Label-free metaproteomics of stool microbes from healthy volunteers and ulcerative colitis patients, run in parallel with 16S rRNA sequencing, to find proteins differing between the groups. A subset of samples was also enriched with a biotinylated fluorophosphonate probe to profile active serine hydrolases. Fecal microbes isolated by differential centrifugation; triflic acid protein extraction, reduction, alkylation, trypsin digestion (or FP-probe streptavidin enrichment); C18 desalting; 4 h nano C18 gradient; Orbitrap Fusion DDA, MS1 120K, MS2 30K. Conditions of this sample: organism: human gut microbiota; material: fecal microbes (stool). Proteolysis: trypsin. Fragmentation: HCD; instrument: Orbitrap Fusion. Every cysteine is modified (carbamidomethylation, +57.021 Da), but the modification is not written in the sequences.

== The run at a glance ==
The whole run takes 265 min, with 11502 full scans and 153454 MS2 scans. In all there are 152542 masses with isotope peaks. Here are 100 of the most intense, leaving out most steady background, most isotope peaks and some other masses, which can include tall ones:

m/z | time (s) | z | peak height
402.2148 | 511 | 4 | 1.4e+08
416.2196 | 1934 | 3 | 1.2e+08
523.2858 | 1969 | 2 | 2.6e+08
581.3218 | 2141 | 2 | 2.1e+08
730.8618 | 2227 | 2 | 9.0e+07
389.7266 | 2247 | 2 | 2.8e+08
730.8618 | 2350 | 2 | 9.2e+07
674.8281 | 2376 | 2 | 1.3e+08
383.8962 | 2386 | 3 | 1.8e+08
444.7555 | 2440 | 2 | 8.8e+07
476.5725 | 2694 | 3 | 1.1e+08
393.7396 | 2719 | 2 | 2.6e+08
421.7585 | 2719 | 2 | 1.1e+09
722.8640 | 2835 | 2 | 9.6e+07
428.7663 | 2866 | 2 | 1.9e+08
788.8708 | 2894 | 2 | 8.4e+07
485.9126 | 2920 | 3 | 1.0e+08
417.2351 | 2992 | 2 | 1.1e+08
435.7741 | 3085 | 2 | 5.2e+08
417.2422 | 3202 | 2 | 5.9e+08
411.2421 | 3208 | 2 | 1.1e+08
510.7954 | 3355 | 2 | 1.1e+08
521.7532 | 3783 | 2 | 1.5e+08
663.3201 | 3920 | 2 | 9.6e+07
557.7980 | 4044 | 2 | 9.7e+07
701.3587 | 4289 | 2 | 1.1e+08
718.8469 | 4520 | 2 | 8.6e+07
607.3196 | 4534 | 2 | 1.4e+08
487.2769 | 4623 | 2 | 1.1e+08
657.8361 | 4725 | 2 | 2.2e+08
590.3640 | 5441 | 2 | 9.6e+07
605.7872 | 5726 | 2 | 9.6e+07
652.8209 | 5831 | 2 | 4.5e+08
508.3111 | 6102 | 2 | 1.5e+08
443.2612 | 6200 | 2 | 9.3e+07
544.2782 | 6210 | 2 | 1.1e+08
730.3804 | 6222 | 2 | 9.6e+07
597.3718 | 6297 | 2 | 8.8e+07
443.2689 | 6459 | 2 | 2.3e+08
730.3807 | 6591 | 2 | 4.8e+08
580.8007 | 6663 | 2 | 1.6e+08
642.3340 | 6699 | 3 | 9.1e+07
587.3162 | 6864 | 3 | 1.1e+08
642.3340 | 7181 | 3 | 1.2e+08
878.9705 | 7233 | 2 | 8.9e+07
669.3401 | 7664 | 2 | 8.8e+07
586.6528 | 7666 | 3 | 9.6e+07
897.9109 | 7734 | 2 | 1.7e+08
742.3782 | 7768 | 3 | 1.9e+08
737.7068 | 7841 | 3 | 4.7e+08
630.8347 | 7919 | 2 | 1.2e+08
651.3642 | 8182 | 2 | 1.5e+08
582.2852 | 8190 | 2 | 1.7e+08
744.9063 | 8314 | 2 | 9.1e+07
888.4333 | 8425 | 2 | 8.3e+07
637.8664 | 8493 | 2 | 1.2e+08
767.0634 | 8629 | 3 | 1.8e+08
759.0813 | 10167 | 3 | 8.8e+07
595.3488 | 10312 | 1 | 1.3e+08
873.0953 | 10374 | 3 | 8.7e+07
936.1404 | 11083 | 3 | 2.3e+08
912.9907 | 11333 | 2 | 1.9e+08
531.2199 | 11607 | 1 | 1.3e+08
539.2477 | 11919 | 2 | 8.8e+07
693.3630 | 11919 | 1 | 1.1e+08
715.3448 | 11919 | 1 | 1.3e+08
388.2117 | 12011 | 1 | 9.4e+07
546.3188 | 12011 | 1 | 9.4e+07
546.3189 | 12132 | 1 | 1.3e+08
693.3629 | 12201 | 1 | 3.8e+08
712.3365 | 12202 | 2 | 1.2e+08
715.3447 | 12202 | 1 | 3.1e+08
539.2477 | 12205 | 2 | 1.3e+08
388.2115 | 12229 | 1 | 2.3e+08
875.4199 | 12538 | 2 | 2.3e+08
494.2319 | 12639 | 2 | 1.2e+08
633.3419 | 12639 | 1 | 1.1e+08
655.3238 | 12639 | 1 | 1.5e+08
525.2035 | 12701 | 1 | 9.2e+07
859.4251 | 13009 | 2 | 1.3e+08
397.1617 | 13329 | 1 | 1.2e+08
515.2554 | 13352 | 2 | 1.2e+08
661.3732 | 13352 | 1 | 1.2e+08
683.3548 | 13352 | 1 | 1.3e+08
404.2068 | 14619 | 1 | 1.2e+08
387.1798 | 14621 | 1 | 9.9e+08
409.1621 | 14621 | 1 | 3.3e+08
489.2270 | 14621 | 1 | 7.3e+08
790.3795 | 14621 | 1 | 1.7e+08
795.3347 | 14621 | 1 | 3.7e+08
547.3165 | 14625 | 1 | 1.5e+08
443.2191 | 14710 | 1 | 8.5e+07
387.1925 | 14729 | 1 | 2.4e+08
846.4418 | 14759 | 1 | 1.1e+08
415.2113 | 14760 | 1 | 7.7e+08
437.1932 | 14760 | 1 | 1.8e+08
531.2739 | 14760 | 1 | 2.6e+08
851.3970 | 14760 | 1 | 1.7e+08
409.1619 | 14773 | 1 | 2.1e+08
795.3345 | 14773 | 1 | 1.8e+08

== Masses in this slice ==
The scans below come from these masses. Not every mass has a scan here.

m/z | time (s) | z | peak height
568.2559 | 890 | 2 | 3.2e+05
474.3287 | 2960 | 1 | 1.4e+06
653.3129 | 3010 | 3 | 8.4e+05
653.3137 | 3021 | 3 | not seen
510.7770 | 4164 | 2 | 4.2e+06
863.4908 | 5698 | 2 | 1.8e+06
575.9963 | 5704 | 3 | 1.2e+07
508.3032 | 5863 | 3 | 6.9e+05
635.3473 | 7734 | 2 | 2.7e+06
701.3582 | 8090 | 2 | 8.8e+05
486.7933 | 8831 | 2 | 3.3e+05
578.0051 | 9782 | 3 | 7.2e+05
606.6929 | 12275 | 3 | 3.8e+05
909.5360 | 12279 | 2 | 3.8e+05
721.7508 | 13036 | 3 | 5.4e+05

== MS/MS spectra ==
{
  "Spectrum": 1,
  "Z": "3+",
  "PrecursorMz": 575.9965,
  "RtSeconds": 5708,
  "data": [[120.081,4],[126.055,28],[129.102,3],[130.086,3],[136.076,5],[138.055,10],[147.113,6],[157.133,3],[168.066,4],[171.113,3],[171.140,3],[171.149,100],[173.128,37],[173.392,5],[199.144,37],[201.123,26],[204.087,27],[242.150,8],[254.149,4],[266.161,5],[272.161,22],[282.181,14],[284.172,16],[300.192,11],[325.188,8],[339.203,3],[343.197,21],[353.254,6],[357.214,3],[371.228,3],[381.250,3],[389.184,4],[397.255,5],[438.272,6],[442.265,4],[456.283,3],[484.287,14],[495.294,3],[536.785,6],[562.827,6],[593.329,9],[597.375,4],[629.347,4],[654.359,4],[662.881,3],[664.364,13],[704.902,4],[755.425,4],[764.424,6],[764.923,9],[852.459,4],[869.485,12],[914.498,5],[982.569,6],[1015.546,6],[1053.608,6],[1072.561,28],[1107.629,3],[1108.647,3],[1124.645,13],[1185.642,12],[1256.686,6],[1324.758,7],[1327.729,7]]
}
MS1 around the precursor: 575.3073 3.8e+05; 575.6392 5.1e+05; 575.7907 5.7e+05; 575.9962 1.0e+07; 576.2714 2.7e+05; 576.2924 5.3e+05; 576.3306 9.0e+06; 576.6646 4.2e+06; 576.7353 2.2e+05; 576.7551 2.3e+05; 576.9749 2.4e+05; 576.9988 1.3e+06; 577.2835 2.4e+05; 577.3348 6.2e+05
Putative IDs:
#1 VVTVAALGTN(hexnac)ISIHK: fairly confident
Assignments:
- 147.113: y1
- 284.172: y2
- 397.255: y3
- 484.287: y4
- 597.375: y5
- 914.498: y6
- 1015.546: y7
- 1072.561: y8
- 536.785: y8^2
- 1185.642: y9
- 593.329: y9^2
- 1256.686: y10
- 1327.729: y11
- 664.364: y11^2
- 764.424: y13^2
- 199.144: b2
- 300.192: b3
- 129.102: y1-H2O
- 130.086: y1-NH3
- 266.161: y2-H2O
- 755.425: y13-H2O^2
- 282.181: b3-H2O
- 381.250: b4-H2O
- 171.149: a2
- 171.113: int. VA
- 173.128: int. VT-CO
- 201.123: int. VT
- 242.150: int. VAA
- 254.149: int. TVA-H2O
- 272.161: int. TVA
- 343.197: int. TVAA
- 371.228: int. VTVA
- 764.923: y13^2 iso1

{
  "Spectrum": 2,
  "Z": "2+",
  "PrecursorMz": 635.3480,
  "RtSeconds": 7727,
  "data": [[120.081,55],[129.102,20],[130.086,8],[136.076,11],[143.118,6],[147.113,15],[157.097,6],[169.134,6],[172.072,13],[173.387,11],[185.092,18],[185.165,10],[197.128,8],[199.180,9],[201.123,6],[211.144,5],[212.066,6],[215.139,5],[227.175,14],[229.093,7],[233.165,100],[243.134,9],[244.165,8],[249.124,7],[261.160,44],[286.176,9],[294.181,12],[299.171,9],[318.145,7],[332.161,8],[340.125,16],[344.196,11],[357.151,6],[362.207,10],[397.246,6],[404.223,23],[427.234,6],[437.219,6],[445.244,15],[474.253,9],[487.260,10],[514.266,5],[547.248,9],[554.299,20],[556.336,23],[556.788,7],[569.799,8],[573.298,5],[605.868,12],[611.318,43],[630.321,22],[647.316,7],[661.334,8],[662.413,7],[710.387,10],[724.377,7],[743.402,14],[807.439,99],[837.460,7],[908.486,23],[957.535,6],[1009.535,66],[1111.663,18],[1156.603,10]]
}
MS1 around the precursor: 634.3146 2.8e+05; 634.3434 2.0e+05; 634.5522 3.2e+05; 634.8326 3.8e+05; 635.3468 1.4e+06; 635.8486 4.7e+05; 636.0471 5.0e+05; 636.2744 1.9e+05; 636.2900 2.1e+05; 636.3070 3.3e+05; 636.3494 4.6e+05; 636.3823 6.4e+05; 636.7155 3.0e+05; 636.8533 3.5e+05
Putative IDs:
#1 IFTTPVGPYFK: confident
Assignments:
- 147.113: y1
- 294.181: y2
- 554.299: y4
- 611.318: y5
- 710.387: y6
- 807.439: y7
- 404.223: y7^2
- 908.486: y8
- 1009.535: y9
- 1156.603: y10
- 261.160: b2
- 362.207: b3
- 129.102: y1-H2O
- 130.086: y1-NH3
- 569.799: y10-H2O^2
- 344.196: b3-H2O
- 445.244: b4-H2O
- 233.165: a2
- 157.097: int. VG
- 169.134: int. PV-CO
- 197.128: int. PV
- 249.124: int. FT
- 318.145: int. GPY
- 514.266: int. PVGPY
- 661.334: int. PVGPYF
- 120.081: imm F
- 136.076: imm Y

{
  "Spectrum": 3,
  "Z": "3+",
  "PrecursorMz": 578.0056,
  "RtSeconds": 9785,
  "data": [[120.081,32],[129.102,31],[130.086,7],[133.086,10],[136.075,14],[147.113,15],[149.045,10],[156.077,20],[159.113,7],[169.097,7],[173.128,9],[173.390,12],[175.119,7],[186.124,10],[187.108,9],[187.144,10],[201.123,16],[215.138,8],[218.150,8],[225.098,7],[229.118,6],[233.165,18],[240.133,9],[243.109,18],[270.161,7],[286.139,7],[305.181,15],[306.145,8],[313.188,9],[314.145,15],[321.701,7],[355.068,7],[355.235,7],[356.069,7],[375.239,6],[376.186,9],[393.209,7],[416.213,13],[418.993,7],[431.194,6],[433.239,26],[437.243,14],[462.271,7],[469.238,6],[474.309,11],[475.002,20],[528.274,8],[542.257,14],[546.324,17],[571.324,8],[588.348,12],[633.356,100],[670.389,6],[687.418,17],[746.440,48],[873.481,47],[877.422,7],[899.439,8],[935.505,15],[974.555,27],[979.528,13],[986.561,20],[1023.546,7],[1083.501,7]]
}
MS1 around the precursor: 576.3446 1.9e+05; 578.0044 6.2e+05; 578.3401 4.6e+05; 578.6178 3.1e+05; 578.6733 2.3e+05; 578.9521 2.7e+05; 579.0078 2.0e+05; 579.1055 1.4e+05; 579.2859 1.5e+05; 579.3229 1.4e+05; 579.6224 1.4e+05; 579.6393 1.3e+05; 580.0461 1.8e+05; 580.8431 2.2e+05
Putative IDs:
#1 FKVVNVADLLSLQSAK: confident
Assignments:
- 147.113: y1
- 218.150: y2
- 305.181: y3
- 433.239: y4
- 546.324: y5
- 633.356: y6
- 746.440: y7
- 974.555: y9
- 375.239: b3
- 474.309: b4
- 588.348: b5
- 687.418: b6
- 873.481: b8
- 437.243: b8^2
- 986.561: b9
- 129.102: y1-H2O
- 130.086: y1-NH3
- 201.123: y2-NH3
- 416.213: y4-NH3
- 571.324: b5-NH3
- 670.389: b6-NH3
- 229.118: int. DL
- 286.139: int. VAD
- 313.188: int. VVN
- 120.081: imm F

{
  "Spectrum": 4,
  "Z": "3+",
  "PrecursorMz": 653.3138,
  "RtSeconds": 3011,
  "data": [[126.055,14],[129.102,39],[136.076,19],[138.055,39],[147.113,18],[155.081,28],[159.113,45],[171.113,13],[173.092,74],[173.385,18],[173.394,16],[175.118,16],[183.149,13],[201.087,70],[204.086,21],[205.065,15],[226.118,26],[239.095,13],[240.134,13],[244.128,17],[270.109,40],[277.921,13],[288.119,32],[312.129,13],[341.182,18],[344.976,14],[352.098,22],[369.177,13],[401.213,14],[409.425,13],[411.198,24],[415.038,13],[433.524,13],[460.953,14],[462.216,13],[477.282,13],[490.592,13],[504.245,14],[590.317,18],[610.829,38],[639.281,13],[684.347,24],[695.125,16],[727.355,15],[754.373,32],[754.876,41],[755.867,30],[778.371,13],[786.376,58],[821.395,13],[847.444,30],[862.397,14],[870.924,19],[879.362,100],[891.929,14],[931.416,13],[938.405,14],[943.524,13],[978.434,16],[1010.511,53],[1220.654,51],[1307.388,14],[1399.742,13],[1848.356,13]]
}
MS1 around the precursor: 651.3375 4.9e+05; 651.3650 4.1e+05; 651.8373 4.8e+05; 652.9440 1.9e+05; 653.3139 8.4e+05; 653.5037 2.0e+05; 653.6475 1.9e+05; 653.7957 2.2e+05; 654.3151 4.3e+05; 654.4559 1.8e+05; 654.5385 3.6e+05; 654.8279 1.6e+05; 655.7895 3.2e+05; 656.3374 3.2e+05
Putative IDs:
#1 AESVGM(ox)M(ox)PIYTGVKGEEK: confident
Assignments:
- 147.113: y1
- 462.216: y4
- 590.317: y5
- 847.444: y8
- 1010.511: y9
- 1220.654: y11
- 610.829: y11^2
- 684.347: y12^2
- 786.376: y14^2
- 201.087: b2
- 288.119: b3
- 129.102: y1-H2O
- 754.373: y14-CH4SO^2
- 270.109: b3-H2O
- 369.177: b4-H2O
- 173.092: a2
- 226.118: int. SVG-H2O
- 244.128: int. SVG
- 352.098: int. GM(ox)M(ox)
- 136.076: imm Y
- 754.876: y14-CH4SO^2 iso1

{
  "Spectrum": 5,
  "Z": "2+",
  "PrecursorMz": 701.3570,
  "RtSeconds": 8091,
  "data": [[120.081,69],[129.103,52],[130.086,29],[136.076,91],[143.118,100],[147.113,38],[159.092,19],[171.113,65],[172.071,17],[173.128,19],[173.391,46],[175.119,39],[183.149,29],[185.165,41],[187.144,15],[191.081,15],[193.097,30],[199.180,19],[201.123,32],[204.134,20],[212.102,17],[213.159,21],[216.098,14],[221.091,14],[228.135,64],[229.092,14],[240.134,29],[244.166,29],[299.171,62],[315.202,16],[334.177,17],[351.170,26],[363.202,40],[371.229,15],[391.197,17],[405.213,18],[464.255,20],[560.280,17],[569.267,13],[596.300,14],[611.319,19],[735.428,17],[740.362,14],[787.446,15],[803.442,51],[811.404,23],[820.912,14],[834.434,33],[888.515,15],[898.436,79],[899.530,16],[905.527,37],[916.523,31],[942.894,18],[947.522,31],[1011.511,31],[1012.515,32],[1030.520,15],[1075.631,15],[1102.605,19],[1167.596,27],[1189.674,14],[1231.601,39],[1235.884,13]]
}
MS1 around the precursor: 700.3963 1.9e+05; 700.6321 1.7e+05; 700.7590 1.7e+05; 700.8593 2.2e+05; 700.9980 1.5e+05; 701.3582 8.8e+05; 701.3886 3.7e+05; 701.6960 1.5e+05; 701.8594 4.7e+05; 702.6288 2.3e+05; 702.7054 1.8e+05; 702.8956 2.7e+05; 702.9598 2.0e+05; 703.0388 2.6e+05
Putative IDs:
#1 AVGYLSAEFLM(ox)GK: confident
Assignments:
- 147.113: y1
- 204.134: y2
- 351.170: y3
- 464.255: y4
- 611.319: y5
- 740.362: y6
- 811.404: y7
- 898.436: y8
- 1011.511: y9
- 1231.601: y11
- 171.113: b2
- 228.135: b3
- 391.197: b4
- 129.103: y1-H2O
- 130.086: y1-NH3
- 834.434: y8-CH4SO
- 947.522: y9-CH4SO
- 143.118: a2
- 363.202: a4
- 334.177: int. GYL
- 120.081: imm F
- 136.076: imm Y
- 1012.515: y9 iso1

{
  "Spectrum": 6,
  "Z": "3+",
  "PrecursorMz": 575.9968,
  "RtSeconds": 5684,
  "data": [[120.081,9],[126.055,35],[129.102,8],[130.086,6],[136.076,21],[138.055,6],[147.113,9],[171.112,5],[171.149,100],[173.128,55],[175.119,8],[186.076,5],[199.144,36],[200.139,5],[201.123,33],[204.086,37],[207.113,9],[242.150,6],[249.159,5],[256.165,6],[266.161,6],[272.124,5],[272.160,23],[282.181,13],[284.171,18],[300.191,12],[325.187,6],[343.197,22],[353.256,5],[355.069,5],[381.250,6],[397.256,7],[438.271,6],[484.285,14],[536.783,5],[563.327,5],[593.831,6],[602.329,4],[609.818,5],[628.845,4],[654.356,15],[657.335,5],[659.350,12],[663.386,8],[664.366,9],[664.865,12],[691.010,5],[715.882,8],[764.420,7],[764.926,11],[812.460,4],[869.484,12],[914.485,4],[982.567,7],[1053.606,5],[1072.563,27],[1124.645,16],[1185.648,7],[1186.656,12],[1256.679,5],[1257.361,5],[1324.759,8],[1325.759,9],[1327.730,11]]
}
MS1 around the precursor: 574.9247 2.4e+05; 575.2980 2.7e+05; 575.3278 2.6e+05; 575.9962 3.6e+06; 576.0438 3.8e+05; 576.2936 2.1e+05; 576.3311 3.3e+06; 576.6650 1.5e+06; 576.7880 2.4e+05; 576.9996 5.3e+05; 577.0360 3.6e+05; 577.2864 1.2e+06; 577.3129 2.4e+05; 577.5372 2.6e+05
The same precursor as scan 1 and at about the same time. The peaks in common include that scan's y6, y8, y8^2, y9, y10, y11, y11^2 and y13^2.
Putative IDs:
#1 VVTVAALGTN(hexnac)ISIHK: fairly confident
Assignments:
- 147.113: y1
- 284.171: y2
- 397.256: y3
- 484.285: y4
- 914.485: y6
- 1072.563: y8
- 536.783: y8^2
- 1185.648: y9
- 1256.679: y10
- 628.845: y10^2
- 1327.730: y11
- 664.366: y11^2
- 764.420: y13^2
- 199.144: b2
- 300.191: b3
- 129.102: y1-H2O
- 130.086: y1-NH3
- 266.161: y2-H2O
- 282.181: b3-H2O
- 381.250: b4-H2O
- 171.149: a2
- 242.150: int. VAA
- 256.165: int. AAL
- 272.160: int. TVA
- 343.197: int. TVAA
- 664.865: y11^2 iso1
- 764.926: y13^2 iso1

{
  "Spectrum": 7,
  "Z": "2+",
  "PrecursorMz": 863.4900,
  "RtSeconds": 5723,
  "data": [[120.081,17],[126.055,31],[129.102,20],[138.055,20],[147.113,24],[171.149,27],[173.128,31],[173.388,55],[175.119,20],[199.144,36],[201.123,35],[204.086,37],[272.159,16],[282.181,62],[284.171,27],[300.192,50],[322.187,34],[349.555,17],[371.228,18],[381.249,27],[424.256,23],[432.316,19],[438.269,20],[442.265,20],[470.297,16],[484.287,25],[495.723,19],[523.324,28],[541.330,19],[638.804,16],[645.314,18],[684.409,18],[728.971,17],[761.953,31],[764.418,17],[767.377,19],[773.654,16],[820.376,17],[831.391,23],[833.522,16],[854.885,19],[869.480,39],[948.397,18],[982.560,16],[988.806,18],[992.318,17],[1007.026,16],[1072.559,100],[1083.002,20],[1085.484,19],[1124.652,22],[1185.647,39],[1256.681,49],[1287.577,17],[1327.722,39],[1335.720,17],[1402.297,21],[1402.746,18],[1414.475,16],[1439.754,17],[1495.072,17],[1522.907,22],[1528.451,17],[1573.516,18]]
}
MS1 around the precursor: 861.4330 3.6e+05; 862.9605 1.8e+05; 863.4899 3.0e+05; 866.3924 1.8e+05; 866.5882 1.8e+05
Same neutral mass as scan 1, in a different charge state and at about the same time. Shared peaks include scan 1's y1, y2, y4, y8, y9, y10, y11 and y13^2.
Putative IDs:
#1 VVTVAALGTN(hexnac)ISIHK: leaning
#2 VVTVAALGT(hexnac)NISIHK: doubtful
The peaks do not settle the modification site.
Assignments, assuming the first:
- 147.113: y1
- 284.171: y2
- 484.287: y4
- 1072.559: y8
- 1185.647: y9
- 1256.681: y10
- 1327.722: y11
- 764.418: y13^2
- 199.144: b2
- 300.192: b3
- 470.297: b5
- 541.330: b6
- 129.102: y1-H2O
- 282.181: b3-H2O
- 381.249: b4-H2O
- 523.324: b6-H2O
- 171.149: a2
- 272.159: int. TVA
- 371.228: int. VTVA

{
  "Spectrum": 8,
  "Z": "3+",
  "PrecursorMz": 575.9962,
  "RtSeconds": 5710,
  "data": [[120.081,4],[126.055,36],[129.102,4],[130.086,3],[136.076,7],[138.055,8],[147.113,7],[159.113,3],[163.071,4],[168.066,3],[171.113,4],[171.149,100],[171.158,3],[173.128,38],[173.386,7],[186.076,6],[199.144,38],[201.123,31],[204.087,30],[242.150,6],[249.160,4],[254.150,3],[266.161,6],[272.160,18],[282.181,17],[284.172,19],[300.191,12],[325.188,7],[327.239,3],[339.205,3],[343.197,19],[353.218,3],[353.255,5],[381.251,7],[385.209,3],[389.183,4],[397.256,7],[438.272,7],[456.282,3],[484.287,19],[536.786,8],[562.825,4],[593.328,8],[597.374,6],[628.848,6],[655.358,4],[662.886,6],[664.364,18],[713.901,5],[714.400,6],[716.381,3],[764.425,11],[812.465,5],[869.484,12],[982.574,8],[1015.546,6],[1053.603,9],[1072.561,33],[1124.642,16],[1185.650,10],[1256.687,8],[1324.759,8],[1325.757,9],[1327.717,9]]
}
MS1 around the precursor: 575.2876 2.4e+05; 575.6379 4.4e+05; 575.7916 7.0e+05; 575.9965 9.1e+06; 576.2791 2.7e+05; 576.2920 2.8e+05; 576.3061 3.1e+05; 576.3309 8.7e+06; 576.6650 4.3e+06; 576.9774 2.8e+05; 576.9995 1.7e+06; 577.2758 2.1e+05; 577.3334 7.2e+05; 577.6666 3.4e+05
The same precursor as scan 1 and at about the same time. Recurring here: that scan's y8, y8^2, y9, y9^2, y10, y11, y11^2 and y13^2.
Putative IDs:
#1 VVTVAALGTN(hexnac)ISIHK: leaning
#2 VVTVAALGT(hexnac)NISIHK: doubtful
The peaks do not settle the modification site.
Assignments, assuming the first:
- 147.113: y1
- 284.172: y2
- 397.256: y3
- 484.287: y4
- 597.374: y5
- 1015.546: y7
- 1072.561: y8
- 536.786: y8^2
- 1185.650: y9
- 593.328: y9^2
- 1256.687: y10
- 628.848: y10^2
- 1327.717: y11
- 664.364: y11^2
- 713.901: y12^2
- 764.425: y13^2
- 199.144: b2
- 300.191: b3
- 129.102: y1-H2O
- 130.086: y1-NH3
- 266.161: y2-H2O
- 655.358: y11-H2O^2
- 282.181: b3-H2O
- 381.251: b4-H2O
- 171.149: a2
- 171.113: int. VA
- 173.128: int. VT-CO
- 201.123: int. VT
- 242.150: int. VAA
- 254.150: int. TVA-H2O
- 272.160: int. TVA
- 343.197: int. TVAA
- 714.400: y12^2 iso1

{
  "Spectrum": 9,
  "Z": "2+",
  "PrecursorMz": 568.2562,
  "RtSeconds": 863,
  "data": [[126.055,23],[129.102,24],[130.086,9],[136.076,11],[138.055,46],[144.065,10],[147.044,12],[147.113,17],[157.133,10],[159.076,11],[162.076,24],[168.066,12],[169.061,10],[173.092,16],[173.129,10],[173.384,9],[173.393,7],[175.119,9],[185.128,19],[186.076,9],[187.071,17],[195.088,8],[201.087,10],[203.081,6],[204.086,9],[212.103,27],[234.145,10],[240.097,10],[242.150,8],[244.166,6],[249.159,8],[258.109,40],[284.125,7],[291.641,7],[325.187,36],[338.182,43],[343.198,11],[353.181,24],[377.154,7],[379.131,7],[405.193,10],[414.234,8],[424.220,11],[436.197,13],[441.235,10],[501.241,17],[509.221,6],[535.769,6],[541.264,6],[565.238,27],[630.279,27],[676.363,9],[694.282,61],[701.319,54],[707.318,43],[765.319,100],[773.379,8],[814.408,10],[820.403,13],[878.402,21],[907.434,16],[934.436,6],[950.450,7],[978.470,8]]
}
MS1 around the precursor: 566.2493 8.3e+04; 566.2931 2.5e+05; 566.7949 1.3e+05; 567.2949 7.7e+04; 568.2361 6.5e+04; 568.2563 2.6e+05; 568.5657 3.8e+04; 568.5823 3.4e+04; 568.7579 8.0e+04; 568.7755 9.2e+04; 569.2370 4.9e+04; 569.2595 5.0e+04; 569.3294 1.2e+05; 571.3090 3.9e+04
Putative IDs:
#1 EGALAEENM(ox)R: confident
Assignments:
- 175.119: y1
- 436.197: y3
- 565.238: y4
- 694.282: y5
- 765.319: y6
- 878.402: y7
- 187.071: b2
- 258.109: b3
- 501.241: y4-CH4SO
- 630.279: y5-CH4SO
- 701.319: y6-CH4SO
- 814.408: y7-CH4SO
- 169.061: b2-H2O
- 240.097: b3-H2O
- 353.181: b4-H2O
- 424.220: b5-H2O
- 159.076: a2
- 242.150: int. GAL

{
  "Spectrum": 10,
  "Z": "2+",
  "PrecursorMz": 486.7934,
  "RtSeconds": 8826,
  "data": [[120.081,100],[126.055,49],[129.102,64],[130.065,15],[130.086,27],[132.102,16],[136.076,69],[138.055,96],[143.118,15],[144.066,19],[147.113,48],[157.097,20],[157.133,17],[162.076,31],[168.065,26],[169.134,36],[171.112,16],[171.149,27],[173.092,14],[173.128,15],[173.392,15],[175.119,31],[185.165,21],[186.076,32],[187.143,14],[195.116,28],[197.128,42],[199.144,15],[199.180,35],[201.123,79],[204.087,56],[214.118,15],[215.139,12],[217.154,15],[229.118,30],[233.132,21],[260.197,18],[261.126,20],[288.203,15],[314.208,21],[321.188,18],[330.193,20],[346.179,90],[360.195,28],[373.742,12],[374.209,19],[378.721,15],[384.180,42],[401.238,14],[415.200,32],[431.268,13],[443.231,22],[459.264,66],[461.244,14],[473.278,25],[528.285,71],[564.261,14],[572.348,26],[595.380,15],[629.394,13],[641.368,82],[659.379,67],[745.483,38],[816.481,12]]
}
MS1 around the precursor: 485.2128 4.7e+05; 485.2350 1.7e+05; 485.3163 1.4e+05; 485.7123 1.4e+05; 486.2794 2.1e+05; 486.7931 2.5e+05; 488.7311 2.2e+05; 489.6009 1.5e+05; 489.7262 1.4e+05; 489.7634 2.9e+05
Putative IDs:
#1 VVM(ox)LLSPVV: confident
Assignments:
- 217.154: y2
- 314.208: y3
- 401.238: y4
- 199.144: b2
- 346.179: b3
- 459.264: b4
- 572.348: b5
- 659.379: b6
- 595.380: b6-CH4SO
- 641.368: b6-H2O
- 171.149: a2
- 431.268: a4
- 360.195: int. VM(ox)L
- 374.209: int. M(ox)LL
- 461.244: int. M(ox)LLS
- 473.278: int. VM(ox)LL

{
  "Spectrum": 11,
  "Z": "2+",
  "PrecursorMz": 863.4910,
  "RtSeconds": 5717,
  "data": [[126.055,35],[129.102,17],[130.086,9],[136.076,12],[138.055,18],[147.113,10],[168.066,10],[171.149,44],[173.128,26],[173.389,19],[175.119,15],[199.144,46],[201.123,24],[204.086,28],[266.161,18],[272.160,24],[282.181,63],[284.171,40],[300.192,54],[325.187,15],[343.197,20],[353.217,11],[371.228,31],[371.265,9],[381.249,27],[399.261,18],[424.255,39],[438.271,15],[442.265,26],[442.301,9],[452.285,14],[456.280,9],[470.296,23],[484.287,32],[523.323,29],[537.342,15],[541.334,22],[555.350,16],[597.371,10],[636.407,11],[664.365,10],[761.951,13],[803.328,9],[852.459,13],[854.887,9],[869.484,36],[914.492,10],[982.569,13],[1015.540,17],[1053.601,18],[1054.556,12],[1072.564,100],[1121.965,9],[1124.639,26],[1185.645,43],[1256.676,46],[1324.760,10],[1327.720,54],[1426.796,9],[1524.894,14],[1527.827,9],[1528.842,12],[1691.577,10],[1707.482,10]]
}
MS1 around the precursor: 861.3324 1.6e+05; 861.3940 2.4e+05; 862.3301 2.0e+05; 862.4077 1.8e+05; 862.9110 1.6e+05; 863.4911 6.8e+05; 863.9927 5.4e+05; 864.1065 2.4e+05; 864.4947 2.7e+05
Same neutral mass as scan 1, at another charge and at about the same time. Shared peaks include that scan's y5, y6, y7, y8, y9, y10, y11 and y11^2.
Putative IDs:
#1 VVTVAALGTN(hexnac)ISIHK: fairly confident
Assignments:
- 147.113: y1
- 284.171: y2
- 484.287: y4
- 597.371: y5
- 914.492: y6
- 1015.540: y7
- 1072.564: y8
- 1185.645: y9
- 1256.676: y10
- 1327.720: y11
- 664.365: y11^2
- 1426.796: y12
- 1527.827: y13
- 199.144: b2
- 300.192: b3
- 399.261: b4
- 470.296: b5
- 541.334: b6
- 129.102: y1-H2O
- 130.086: y1-NH3
- 266.161: y2-H2O
- 1054.556: y8-H2O
- 282.181: b3-H2O
- 381.249: b4-H2O
- 452.285: b5-H2O
- 523.323: b6-H2O
- 636.407: b7-H2O
- 171.149: a2
- 371.265: a4
- 442.301: a5
- 173.128: int. VT-CO
- 201.123: int. VT
- 272.160: int. TVA
- 343.197: int. TVAA
- 371.228: int. VTVA
- 1528.842: y13 iso1

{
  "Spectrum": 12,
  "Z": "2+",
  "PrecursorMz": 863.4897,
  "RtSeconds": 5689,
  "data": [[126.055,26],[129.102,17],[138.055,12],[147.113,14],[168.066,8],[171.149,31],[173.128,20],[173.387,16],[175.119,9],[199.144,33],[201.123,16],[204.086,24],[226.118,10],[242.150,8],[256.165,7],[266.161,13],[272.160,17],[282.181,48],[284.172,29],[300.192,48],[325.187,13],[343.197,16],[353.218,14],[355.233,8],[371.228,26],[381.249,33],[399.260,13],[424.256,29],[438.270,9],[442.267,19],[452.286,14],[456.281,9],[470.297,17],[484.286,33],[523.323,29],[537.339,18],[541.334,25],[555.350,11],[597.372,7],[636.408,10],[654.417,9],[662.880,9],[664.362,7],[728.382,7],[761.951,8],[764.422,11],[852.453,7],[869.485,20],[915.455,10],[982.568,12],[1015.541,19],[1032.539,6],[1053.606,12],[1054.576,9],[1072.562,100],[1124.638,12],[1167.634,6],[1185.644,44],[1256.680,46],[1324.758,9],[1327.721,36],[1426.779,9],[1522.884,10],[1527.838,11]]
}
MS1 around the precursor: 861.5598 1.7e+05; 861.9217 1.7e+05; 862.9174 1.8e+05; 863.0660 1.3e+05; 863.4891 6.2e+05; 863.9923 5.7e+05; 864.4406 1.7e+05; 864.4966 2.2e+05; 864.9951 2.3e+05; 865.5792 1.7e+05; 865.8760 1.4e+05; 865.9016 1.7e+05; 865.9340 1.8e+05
The same precursor as scan 11 and at about the same time. The peaks in common include scan 11's y7, y8, y9, y10, y11, y11^2, y12 and y13.
Putative IDs:
#1 VVTVAALGTN(hexnac)ISIHK: leaning
#2 VVTVAALGT(hexnac)NISIHK: doubtful
The peaks do not settle the modification site.
Assignments, assuming the first:
- 147.113: y1
- 284.172: y2
- 484.286: y4
- 597.372: y5
- 1015.541: y7
- 1072.562: y8
- 1185.644: y9
- 1256.680: y10
- 1327.721: y11
- 664.362: y11^2
- 1426.779: y12
- 1527.838: y13
- 764.422: y13^2
- 199.144: b2
- 300.192: b3
- 399.260: b4
- 470.297: b5
- 541.334: b6
- 654.417: b7
- 129.102: y1-H2O
- 266.161: y2-H2O
- 1167.634: y9-H2O
- 282.181: b3-H2O
- 381.249: b4-H2O
- 452.286: b5-H2O
- 523.323: b6-H2O
- 636.408: b7-H2O
- 171.149: a2
- 173.128: int. VT-CO
- 201.123: int. VT
- 242.150: int. VAA
- 256.165: int. AAL
- 272.160: int. TVA
- 343.197: int. TVAA
- 355.233: int. VAAL
- 371.228: int. VTVA

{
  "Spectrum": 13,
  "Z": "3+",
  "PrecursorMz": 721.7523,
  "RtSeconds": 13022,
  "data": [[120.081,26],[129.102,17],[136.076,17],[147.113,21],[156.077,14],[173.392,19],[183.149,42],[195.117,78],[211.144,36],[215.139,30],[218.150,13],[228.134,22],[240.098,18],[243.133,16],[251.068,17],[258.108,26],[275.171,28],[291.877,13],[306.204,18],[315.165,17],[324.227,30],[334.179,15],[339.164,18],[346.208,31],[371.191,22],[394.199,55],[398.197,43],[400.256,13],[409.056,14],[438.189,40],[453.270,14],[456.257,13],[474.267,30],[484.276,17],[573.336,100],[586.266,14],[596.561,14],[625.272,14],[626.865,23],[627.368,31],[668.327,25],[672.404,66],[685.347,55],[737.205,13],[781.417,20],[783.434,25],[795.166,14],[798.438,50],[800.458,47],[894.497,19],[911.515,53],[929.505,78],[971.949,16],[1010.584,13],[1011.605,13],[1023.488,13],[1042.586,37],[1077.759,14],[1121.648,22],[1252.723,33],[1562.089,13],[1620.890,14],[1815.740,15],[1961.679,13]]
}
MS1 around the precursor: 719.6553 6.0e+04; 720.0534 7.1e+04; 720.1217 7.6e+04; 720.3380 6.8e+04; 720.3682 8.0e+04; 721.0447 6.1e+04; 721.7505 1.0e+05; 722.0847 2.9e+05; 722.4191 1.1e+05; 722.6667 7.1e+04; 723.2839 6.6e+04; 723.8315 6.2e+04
Putative IDs: no reliable match

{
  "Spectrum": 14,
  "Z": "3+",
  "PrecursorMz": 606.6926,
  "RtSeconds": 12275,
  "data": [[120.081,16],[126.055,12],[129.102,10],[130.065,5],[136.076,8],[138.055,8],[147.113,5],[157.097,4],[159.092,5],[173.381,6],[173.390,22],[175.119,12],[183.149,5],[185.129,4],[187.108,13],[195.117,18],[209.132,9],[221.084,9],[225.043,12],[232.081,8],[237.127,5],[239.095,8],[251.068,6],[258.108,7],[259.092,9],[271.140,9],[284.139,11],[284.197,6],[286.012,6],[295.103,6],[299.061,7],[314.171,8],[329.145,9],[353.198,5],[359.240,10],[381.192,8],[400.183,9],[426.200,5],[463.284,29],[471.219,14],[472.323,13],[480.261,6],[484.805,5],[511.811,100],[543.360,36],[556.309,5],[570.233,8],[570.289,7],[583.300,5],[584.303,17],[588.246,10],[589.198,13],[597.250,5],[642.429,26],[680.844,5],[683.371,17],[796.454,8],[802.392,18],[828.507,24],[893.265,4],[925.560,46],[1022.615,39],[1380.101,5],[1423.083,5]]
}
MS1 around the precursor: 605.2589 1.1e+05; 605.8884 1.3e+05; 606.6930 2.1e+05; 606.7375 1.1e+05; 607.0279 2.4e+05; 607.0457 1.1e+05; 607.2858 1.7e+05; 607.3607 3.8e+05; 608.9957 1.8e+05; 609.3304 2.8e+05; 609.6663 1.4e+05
Putative IDs:
#1 AAQEAIVLPPWVALAIR: fairly confident
#2 AAQEAIVIPPWVALAIR: doubtful
I/L variants: identical fragment masses.
Assignments, assuming the first:
- 175.119: y1
- 359.240: y3
- 472.323: y4
- 543.360: y5
- 642.429: y6
- 828.507: y7
- 925.560: y8
- 463.284: y8^2
- 1022.615: y9
- 511.811: y9^2
- 271.140: b3
- 400.183: b4
- 471.219: b5
- 584.303: b6
- 683.371: b7
- 796.454: b8
- 556.309: a6
- 185.129: int. AI
- 258.108: int. QE
- 284.139: int. PW
- 284.197: int. AIV
- 314.171: int. EAI
- 329.145: int. AQE
- 381.192: int. PPW
- 480.261: int. PPWV
- 159.092: imm W

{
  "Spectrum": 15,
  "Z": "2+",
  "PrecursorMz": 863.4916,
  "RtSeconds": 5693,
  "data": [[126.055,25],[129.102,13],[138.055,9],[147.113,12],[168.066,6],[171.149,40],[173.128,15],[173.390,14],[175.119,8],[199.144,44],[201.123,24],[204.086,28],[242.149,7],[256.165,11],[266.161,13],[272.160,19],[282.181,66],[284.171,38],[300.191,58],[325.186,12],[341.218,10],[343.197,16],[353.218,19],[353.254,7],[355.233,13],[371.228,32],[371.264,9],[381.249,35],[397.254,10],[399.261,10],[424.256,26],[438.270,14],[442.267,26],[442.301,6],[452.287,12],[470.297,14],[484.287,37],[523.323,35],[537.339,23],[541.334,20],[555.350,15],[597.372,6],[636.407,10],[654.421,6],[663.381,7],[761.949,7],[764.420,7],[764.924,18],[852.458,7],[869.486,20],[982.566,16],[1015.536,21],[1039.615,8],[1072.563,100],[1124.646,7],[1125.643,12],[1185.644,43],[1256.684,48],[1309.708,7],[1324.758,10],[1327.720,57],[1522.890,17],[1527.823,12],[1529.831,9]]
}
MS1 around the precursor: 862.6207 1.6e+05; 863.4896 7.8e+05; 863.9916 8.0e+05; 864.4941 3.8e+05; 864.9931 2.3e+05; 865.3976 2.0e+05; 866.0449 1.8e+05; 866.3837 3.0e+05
Same neutral mass as scan 6, in a different charge state and at about the same time. The peaks in common include scan 6's y2, y3, y4, y8, y9, y10, y11 and y13^2.
Putative IDs:
#1 VVTVAALGTN(hexnac)ISIHK: leaning
#2 VVTVAALGT(hexnac)NISIHK: doubtful
The peaks do not settle the modification site.
Assignments, assuming the first:
- 147.113: y1
- 284.171: y2
- 397.254: y3
- 484.287: y4
- 597.372: y5
- 1015.536: y7
- 1072.563: y8
- 1185.644: y9
- 1256.684: y10
- 1327.720: y11
- 1527.823: y13
- 764.420: y13^2
- 199.144: b2
- 300.191: b3
- 399.261: b4
- 470.297: b5
- 541.334: b6
- 654.421: b7
- 129.102: y1-H2O
- 266.161: y2-H2O
- 1309.708: y11-H2O
- 282.181: b3-H2O
- 381.249: b4-H2O
- 452.287: b5-H2O
- 523.323: b6-H2O
- 636.407: b7-H2O
- 171.149: a2
- 371.264: a4
- 442.301: a5
- 173.128: int. VT-CO
- 201.123: int. VT
- 242.149: int. VAA
- 256.165: int. AAL
- 272.160: int. TVA
- 343.197: int. TVAA
- 355.233: int. VAAL
- 371.228: int. VTVA

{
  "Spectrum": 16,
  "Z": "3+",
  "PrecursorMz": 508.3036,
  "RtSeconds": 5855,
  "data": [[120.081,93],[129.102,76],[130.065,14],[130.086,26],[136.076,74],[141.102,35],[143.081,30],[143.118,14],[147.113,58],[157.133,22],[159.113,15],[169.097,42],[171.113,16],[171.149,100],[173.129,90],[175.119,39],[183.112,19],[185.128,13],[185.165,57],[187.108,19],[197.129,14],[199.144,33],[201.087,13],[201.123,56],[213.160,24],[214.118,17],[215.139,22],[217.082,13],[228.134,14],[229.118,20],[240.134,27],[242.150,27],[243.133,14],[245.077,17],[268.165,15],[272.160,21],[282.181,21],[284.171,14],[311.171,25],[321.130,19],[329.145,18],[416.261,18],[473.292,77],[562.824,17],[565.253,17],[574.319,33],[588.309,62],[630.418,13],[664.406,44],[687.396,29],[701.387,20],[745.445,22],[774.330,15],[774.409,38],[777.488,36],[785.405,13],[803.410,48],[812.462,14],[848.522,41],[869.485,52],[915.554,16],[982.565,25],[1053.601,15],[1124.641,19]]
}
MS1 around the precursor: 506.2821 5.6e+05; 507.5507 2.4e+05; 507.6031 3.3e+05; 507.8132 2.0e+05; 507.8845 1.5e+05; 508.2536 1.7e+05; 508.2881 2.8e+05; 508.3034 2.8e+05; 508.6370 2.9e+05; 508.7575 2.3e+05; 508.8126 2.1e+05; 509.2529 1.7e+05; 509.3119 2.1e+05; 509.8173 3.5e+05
Compared with scan 11, the neutral mass is about 203.08 Da lighter. Recurring here: scan 11's b2, y1 and y2. Shifted by that mass: scan 11's y7 to 812.462, y8 to 869.485, y9 to 982.565, y10 to 1053.601, y11 to 1124.641.
Putative IDs:
#1 VVTVAALGTNISIHK: confident
Assignments:
- 147.113: y1
- 284.171: y2
- 812.462: y7
- 869.485: y8
- 982.565: y9
- 1053.601: y10
- 1124.641: y11
- 562.824: y11^2
- 199.144: b2
- 129.102: y1-H2O
- 130.086: y1-NH3
- 282.181: b3-H2O
- 171.149: a2

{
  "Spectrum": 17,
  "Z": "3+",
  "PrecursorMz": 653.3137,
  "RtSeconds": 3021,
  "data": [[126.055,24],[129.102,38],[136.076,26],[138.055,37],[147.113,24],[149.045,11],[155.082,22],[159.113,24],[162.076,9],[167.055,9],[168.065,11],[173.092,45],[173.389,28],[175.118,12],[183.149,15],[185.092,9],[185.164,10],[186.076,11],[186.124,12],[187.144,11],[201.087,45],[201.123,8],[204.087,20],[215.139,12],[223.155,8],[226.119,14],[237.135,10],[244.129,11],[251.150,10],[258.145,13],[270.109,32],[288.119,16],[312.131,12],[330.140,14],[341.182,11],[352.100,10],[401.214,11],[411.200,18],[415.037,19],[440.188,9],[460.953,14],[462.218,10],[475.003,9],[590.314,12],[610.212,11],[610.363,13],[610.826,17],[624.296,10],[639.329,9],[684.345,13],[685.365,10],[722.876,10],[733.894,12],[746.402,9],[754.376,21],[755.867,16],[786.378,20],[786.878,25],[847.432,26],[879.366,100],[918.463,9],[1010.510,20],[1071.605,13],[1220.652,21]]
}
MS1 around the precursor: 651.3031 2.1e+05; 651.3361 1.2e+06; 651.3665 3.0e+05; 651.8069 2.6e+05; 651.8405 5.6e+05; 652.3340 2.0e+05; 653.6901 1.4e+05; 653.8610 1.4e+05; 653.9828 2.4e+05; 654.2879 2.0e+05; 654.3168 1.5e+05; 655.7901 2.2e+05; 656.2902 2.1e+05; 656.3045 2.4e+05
Same precursor as scan 4 and at about the same time. Recurring here: scan 4's y1, y4, y5, y9, y11, y11^2, y12^2 and y14^2.
Putative IDs:
#1 AESVGM(ox)M(ox)PIYTGVKGEEK: confident
Assignments:
- 147.113: y1
- 462.218: y4
- 590.314: y5
- 746.402: y7
- 1010.510: y9
- 1220.652: y11
- 610.826: y11^2
- 684.345: y12^2
- 786.378: y14^2
- 201.087: b2
- 288.119: b3
- 129.102: y1-H2O
- 258.145: y2-H2O
- 754.376: y14-CH4SO^2
- 270.109: b3-H2O
- 173.092: a2
- 226.119: int. SVG-H2O
- 244.129: int. SVG
- 352.100: int. GM(ox)M(ox)
- 136.076: imm Y
- 786.878: y14^2 iso1

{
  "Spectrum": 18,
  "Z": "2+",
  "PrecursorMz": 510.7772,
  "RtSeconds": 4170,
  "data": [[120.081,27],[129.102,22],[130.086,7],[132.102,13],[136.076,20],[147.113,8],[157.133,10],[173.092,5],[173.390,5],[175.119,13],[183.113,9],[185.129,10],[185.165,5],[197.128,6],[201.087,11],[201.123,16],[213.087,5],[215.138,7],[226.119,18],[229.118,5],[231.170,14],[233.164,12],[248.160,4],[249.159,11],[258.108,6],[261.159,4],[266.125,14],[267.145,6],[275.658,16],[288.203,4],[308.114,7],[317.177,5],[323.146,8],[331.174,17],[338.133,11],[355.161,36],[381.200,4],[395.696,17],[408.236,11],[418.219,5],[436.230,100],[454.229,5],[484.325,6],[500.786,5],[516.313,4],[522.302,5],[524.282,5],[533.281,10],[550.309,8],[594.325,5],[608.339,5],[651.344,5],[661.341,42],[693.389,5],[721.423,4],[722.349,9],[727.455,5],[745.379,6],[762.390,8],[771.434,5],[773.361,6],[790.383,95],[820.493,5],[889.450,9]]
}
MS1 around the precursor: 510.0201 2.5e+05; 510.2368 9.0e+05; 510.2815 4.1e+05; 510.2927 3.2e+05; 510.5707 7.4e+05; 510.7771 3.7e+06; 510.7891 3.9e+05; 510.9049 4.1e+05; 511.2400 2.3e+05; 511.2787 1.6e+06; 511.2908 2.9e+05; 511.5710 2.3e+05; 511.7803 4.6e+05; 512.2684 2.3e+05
Putative IDs:
#1 HQGLPQEVL: confident
Assignments:
- 132.102: y1
- 231.170: y2
- 266.125: b2
- 323.146: b3
- 436.230: b4
- 533.281: b5
- 267.145: b5^2
- 661.341: b6
- 331.174: b6^2
- 790.383: b7
- 395.696: b7^2
- 889.450: b8
- 418.219: b4-H2O
- 773.361: b7-NH3
- 408.236: a4
- 762.390: a7
- 201.123: int. EV-CO
- 226.119: int. PQ
- 229.118: int. EV
- 258.108: int. QE
- 355.161: int. PQE
- 454.229: int. PQEV

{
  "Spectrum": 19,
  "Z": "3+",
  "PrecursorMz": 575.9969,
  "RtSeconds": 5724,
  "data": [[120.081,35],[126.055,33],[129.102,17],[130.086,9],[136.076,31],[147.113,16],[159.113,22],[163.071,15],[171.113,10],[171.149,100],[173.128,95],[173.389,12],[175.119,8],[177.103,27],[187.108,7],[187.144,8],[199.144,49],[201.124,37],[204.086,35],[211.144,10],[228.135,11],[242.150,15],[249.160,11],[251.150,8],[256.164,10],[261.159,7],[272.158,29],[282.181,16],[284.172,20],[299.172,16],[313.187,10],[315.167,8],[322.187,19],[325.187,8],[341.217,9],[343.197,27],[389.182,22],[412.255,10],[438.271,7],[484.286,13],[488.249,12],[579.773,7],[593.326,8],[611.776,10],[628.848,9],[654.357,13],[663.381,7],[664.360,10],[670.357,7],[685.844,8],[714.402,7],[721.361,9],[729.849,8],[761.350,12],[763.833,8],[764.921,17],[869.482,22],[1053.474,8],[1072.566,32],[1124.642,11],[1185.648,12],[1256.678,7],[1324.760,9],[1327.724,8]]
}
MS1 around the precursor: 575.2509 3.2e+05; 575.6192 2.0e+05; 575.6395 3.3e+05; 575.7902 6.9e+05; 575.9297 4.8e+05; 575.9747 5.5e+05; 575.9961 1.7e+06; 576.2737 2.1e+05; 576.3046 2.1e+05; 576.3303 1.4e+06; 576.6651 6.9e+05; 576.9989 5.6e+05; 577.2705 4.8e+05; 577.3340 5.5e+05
Same precursor as scan 6. Shared peaks include that scan's y2, y4, y8, y9, y10, y10^2, y11 and y11^2.
Putative IDs:
#1 VVTVAALGTN(hexnac)ISIHK: leaning
#2 VVTVAALGT(hexnac)NISIHK: doubtful
The peaks do not settle the modification site.
Assignments, assuming the first:
- 147.113: y1
- 284.172: y2
- 484.286: y4
- 1072.566: y8
- 1185.648: y9
- 593.326: y9^2
- 1256.678: y10
- 628.848: y10^2
- 1327.724: y11
- 664.360: y11^2
- 199.144: b2
- 129.102: y1-H2O
- 130.086: y1-NH3
- 282.181: b3-H2O
- 171.149: a2
- 242.150: int. VAA
- 256.164: int. AAL
- 272.158: int. TVA
- 313.187: int. AALG
- 343.197: int. TVAA

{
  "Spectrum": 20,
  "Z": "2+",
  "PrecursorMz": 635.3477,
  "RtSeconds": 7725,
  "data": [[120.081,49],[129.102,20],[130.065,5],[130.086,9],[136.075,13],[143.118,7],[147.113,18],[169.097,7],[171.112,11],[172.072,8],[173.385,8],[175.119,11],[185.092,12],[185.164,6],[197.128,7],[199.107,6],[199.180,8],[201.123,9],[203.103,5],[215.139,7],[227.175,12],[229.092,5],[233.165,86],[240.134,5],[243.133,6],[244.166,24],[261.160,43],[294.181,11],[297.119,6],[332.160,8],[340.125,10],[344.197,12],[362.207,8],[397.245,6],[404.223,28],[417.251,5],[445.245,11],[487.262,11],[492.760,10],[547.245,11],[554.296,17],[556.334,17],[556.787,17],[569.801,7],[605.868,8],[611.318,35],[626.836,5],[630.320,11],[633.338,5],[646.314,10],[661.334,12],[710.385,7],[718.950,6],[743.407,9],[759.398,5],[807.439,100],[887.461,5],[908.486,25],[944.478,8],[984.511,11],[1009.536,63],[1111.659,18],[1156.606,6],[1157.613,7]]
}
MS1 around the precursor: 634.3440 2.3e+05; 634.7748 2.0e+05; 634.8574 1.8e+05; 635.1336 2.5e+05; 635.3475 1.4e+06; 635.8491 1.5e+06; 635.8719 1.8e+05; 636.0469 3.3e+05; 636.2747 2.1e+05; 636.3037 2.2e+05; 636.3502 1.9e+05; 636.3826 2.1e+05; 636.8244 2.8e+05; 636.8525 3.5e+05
The same precursor as scan 2 and at about the same time. Recurring here: scan 2's y4, y5, y6, y7, y7^2, y8, y9 and y10.
Putative IDs:
#1 IFTTPVGPYFK: confident
Assignments:
- 147.113: y1
- 294.181: y2
- 554.296: y4
- 611.318: y5
- 710.385: y6
- 807.439: y7
- 404.223: y7^2
- 908.486: y8
- 1009.536: y9
- 1156.606: y10
- 261.160: b2
- 362.207: b3
- 129.102: y1-H2O
- 130.086: y1-NH3
- 569.801: y10-H2O^2
- 344.197: b3-H2O
- 445.245: b4-H2O
- 233.165: a2
- 626.836: p-NH3^2
- 171.112: int. TP-CO
- 185.092: int. TT-H2O
- 197.128: int. PV
- 199.107: int. TP
- 203.103: int. TT
- 661.334: int. PVGPYF
- 120.081: imm F
- 136.075: imm Y
- 1157.613: y10 iso1

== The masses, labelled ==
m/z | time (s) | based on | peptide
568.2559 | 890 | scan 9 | EGALAEENM(ox)R
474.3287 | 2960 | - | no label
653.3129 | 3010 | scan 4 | AESVGM(ox)M(ox)PIYTGVKGEEK
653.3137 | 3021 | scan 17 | AESVGM(ox)M(ox)PIYTGVKGEEK
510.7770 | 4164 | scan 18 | HQGLPQEVL
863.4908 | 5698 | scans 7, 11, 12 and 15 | VVTVAALGTN(hexnac)ISIHK
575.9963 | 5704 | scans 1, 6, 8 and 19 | VVTVAALGTN(hexnac)ISIHK
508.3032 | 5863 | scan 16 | VVTVAALGTNISIHK
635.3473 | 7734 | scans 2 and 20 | IFTTPVGPYFK
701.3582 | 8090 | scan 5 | AVGYLSAEFLM(ox)GK
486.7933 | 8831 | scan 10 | VVM(ox)LLSPVV
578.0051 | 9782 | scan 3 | FKVVNVADLLSLQSAK
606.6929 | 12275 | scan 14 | AAQEAIVLPPWVALAIR
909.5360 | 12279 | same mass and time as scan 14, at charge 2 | AAQEAIVLPPWVALAIR
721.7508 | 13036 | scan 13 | no label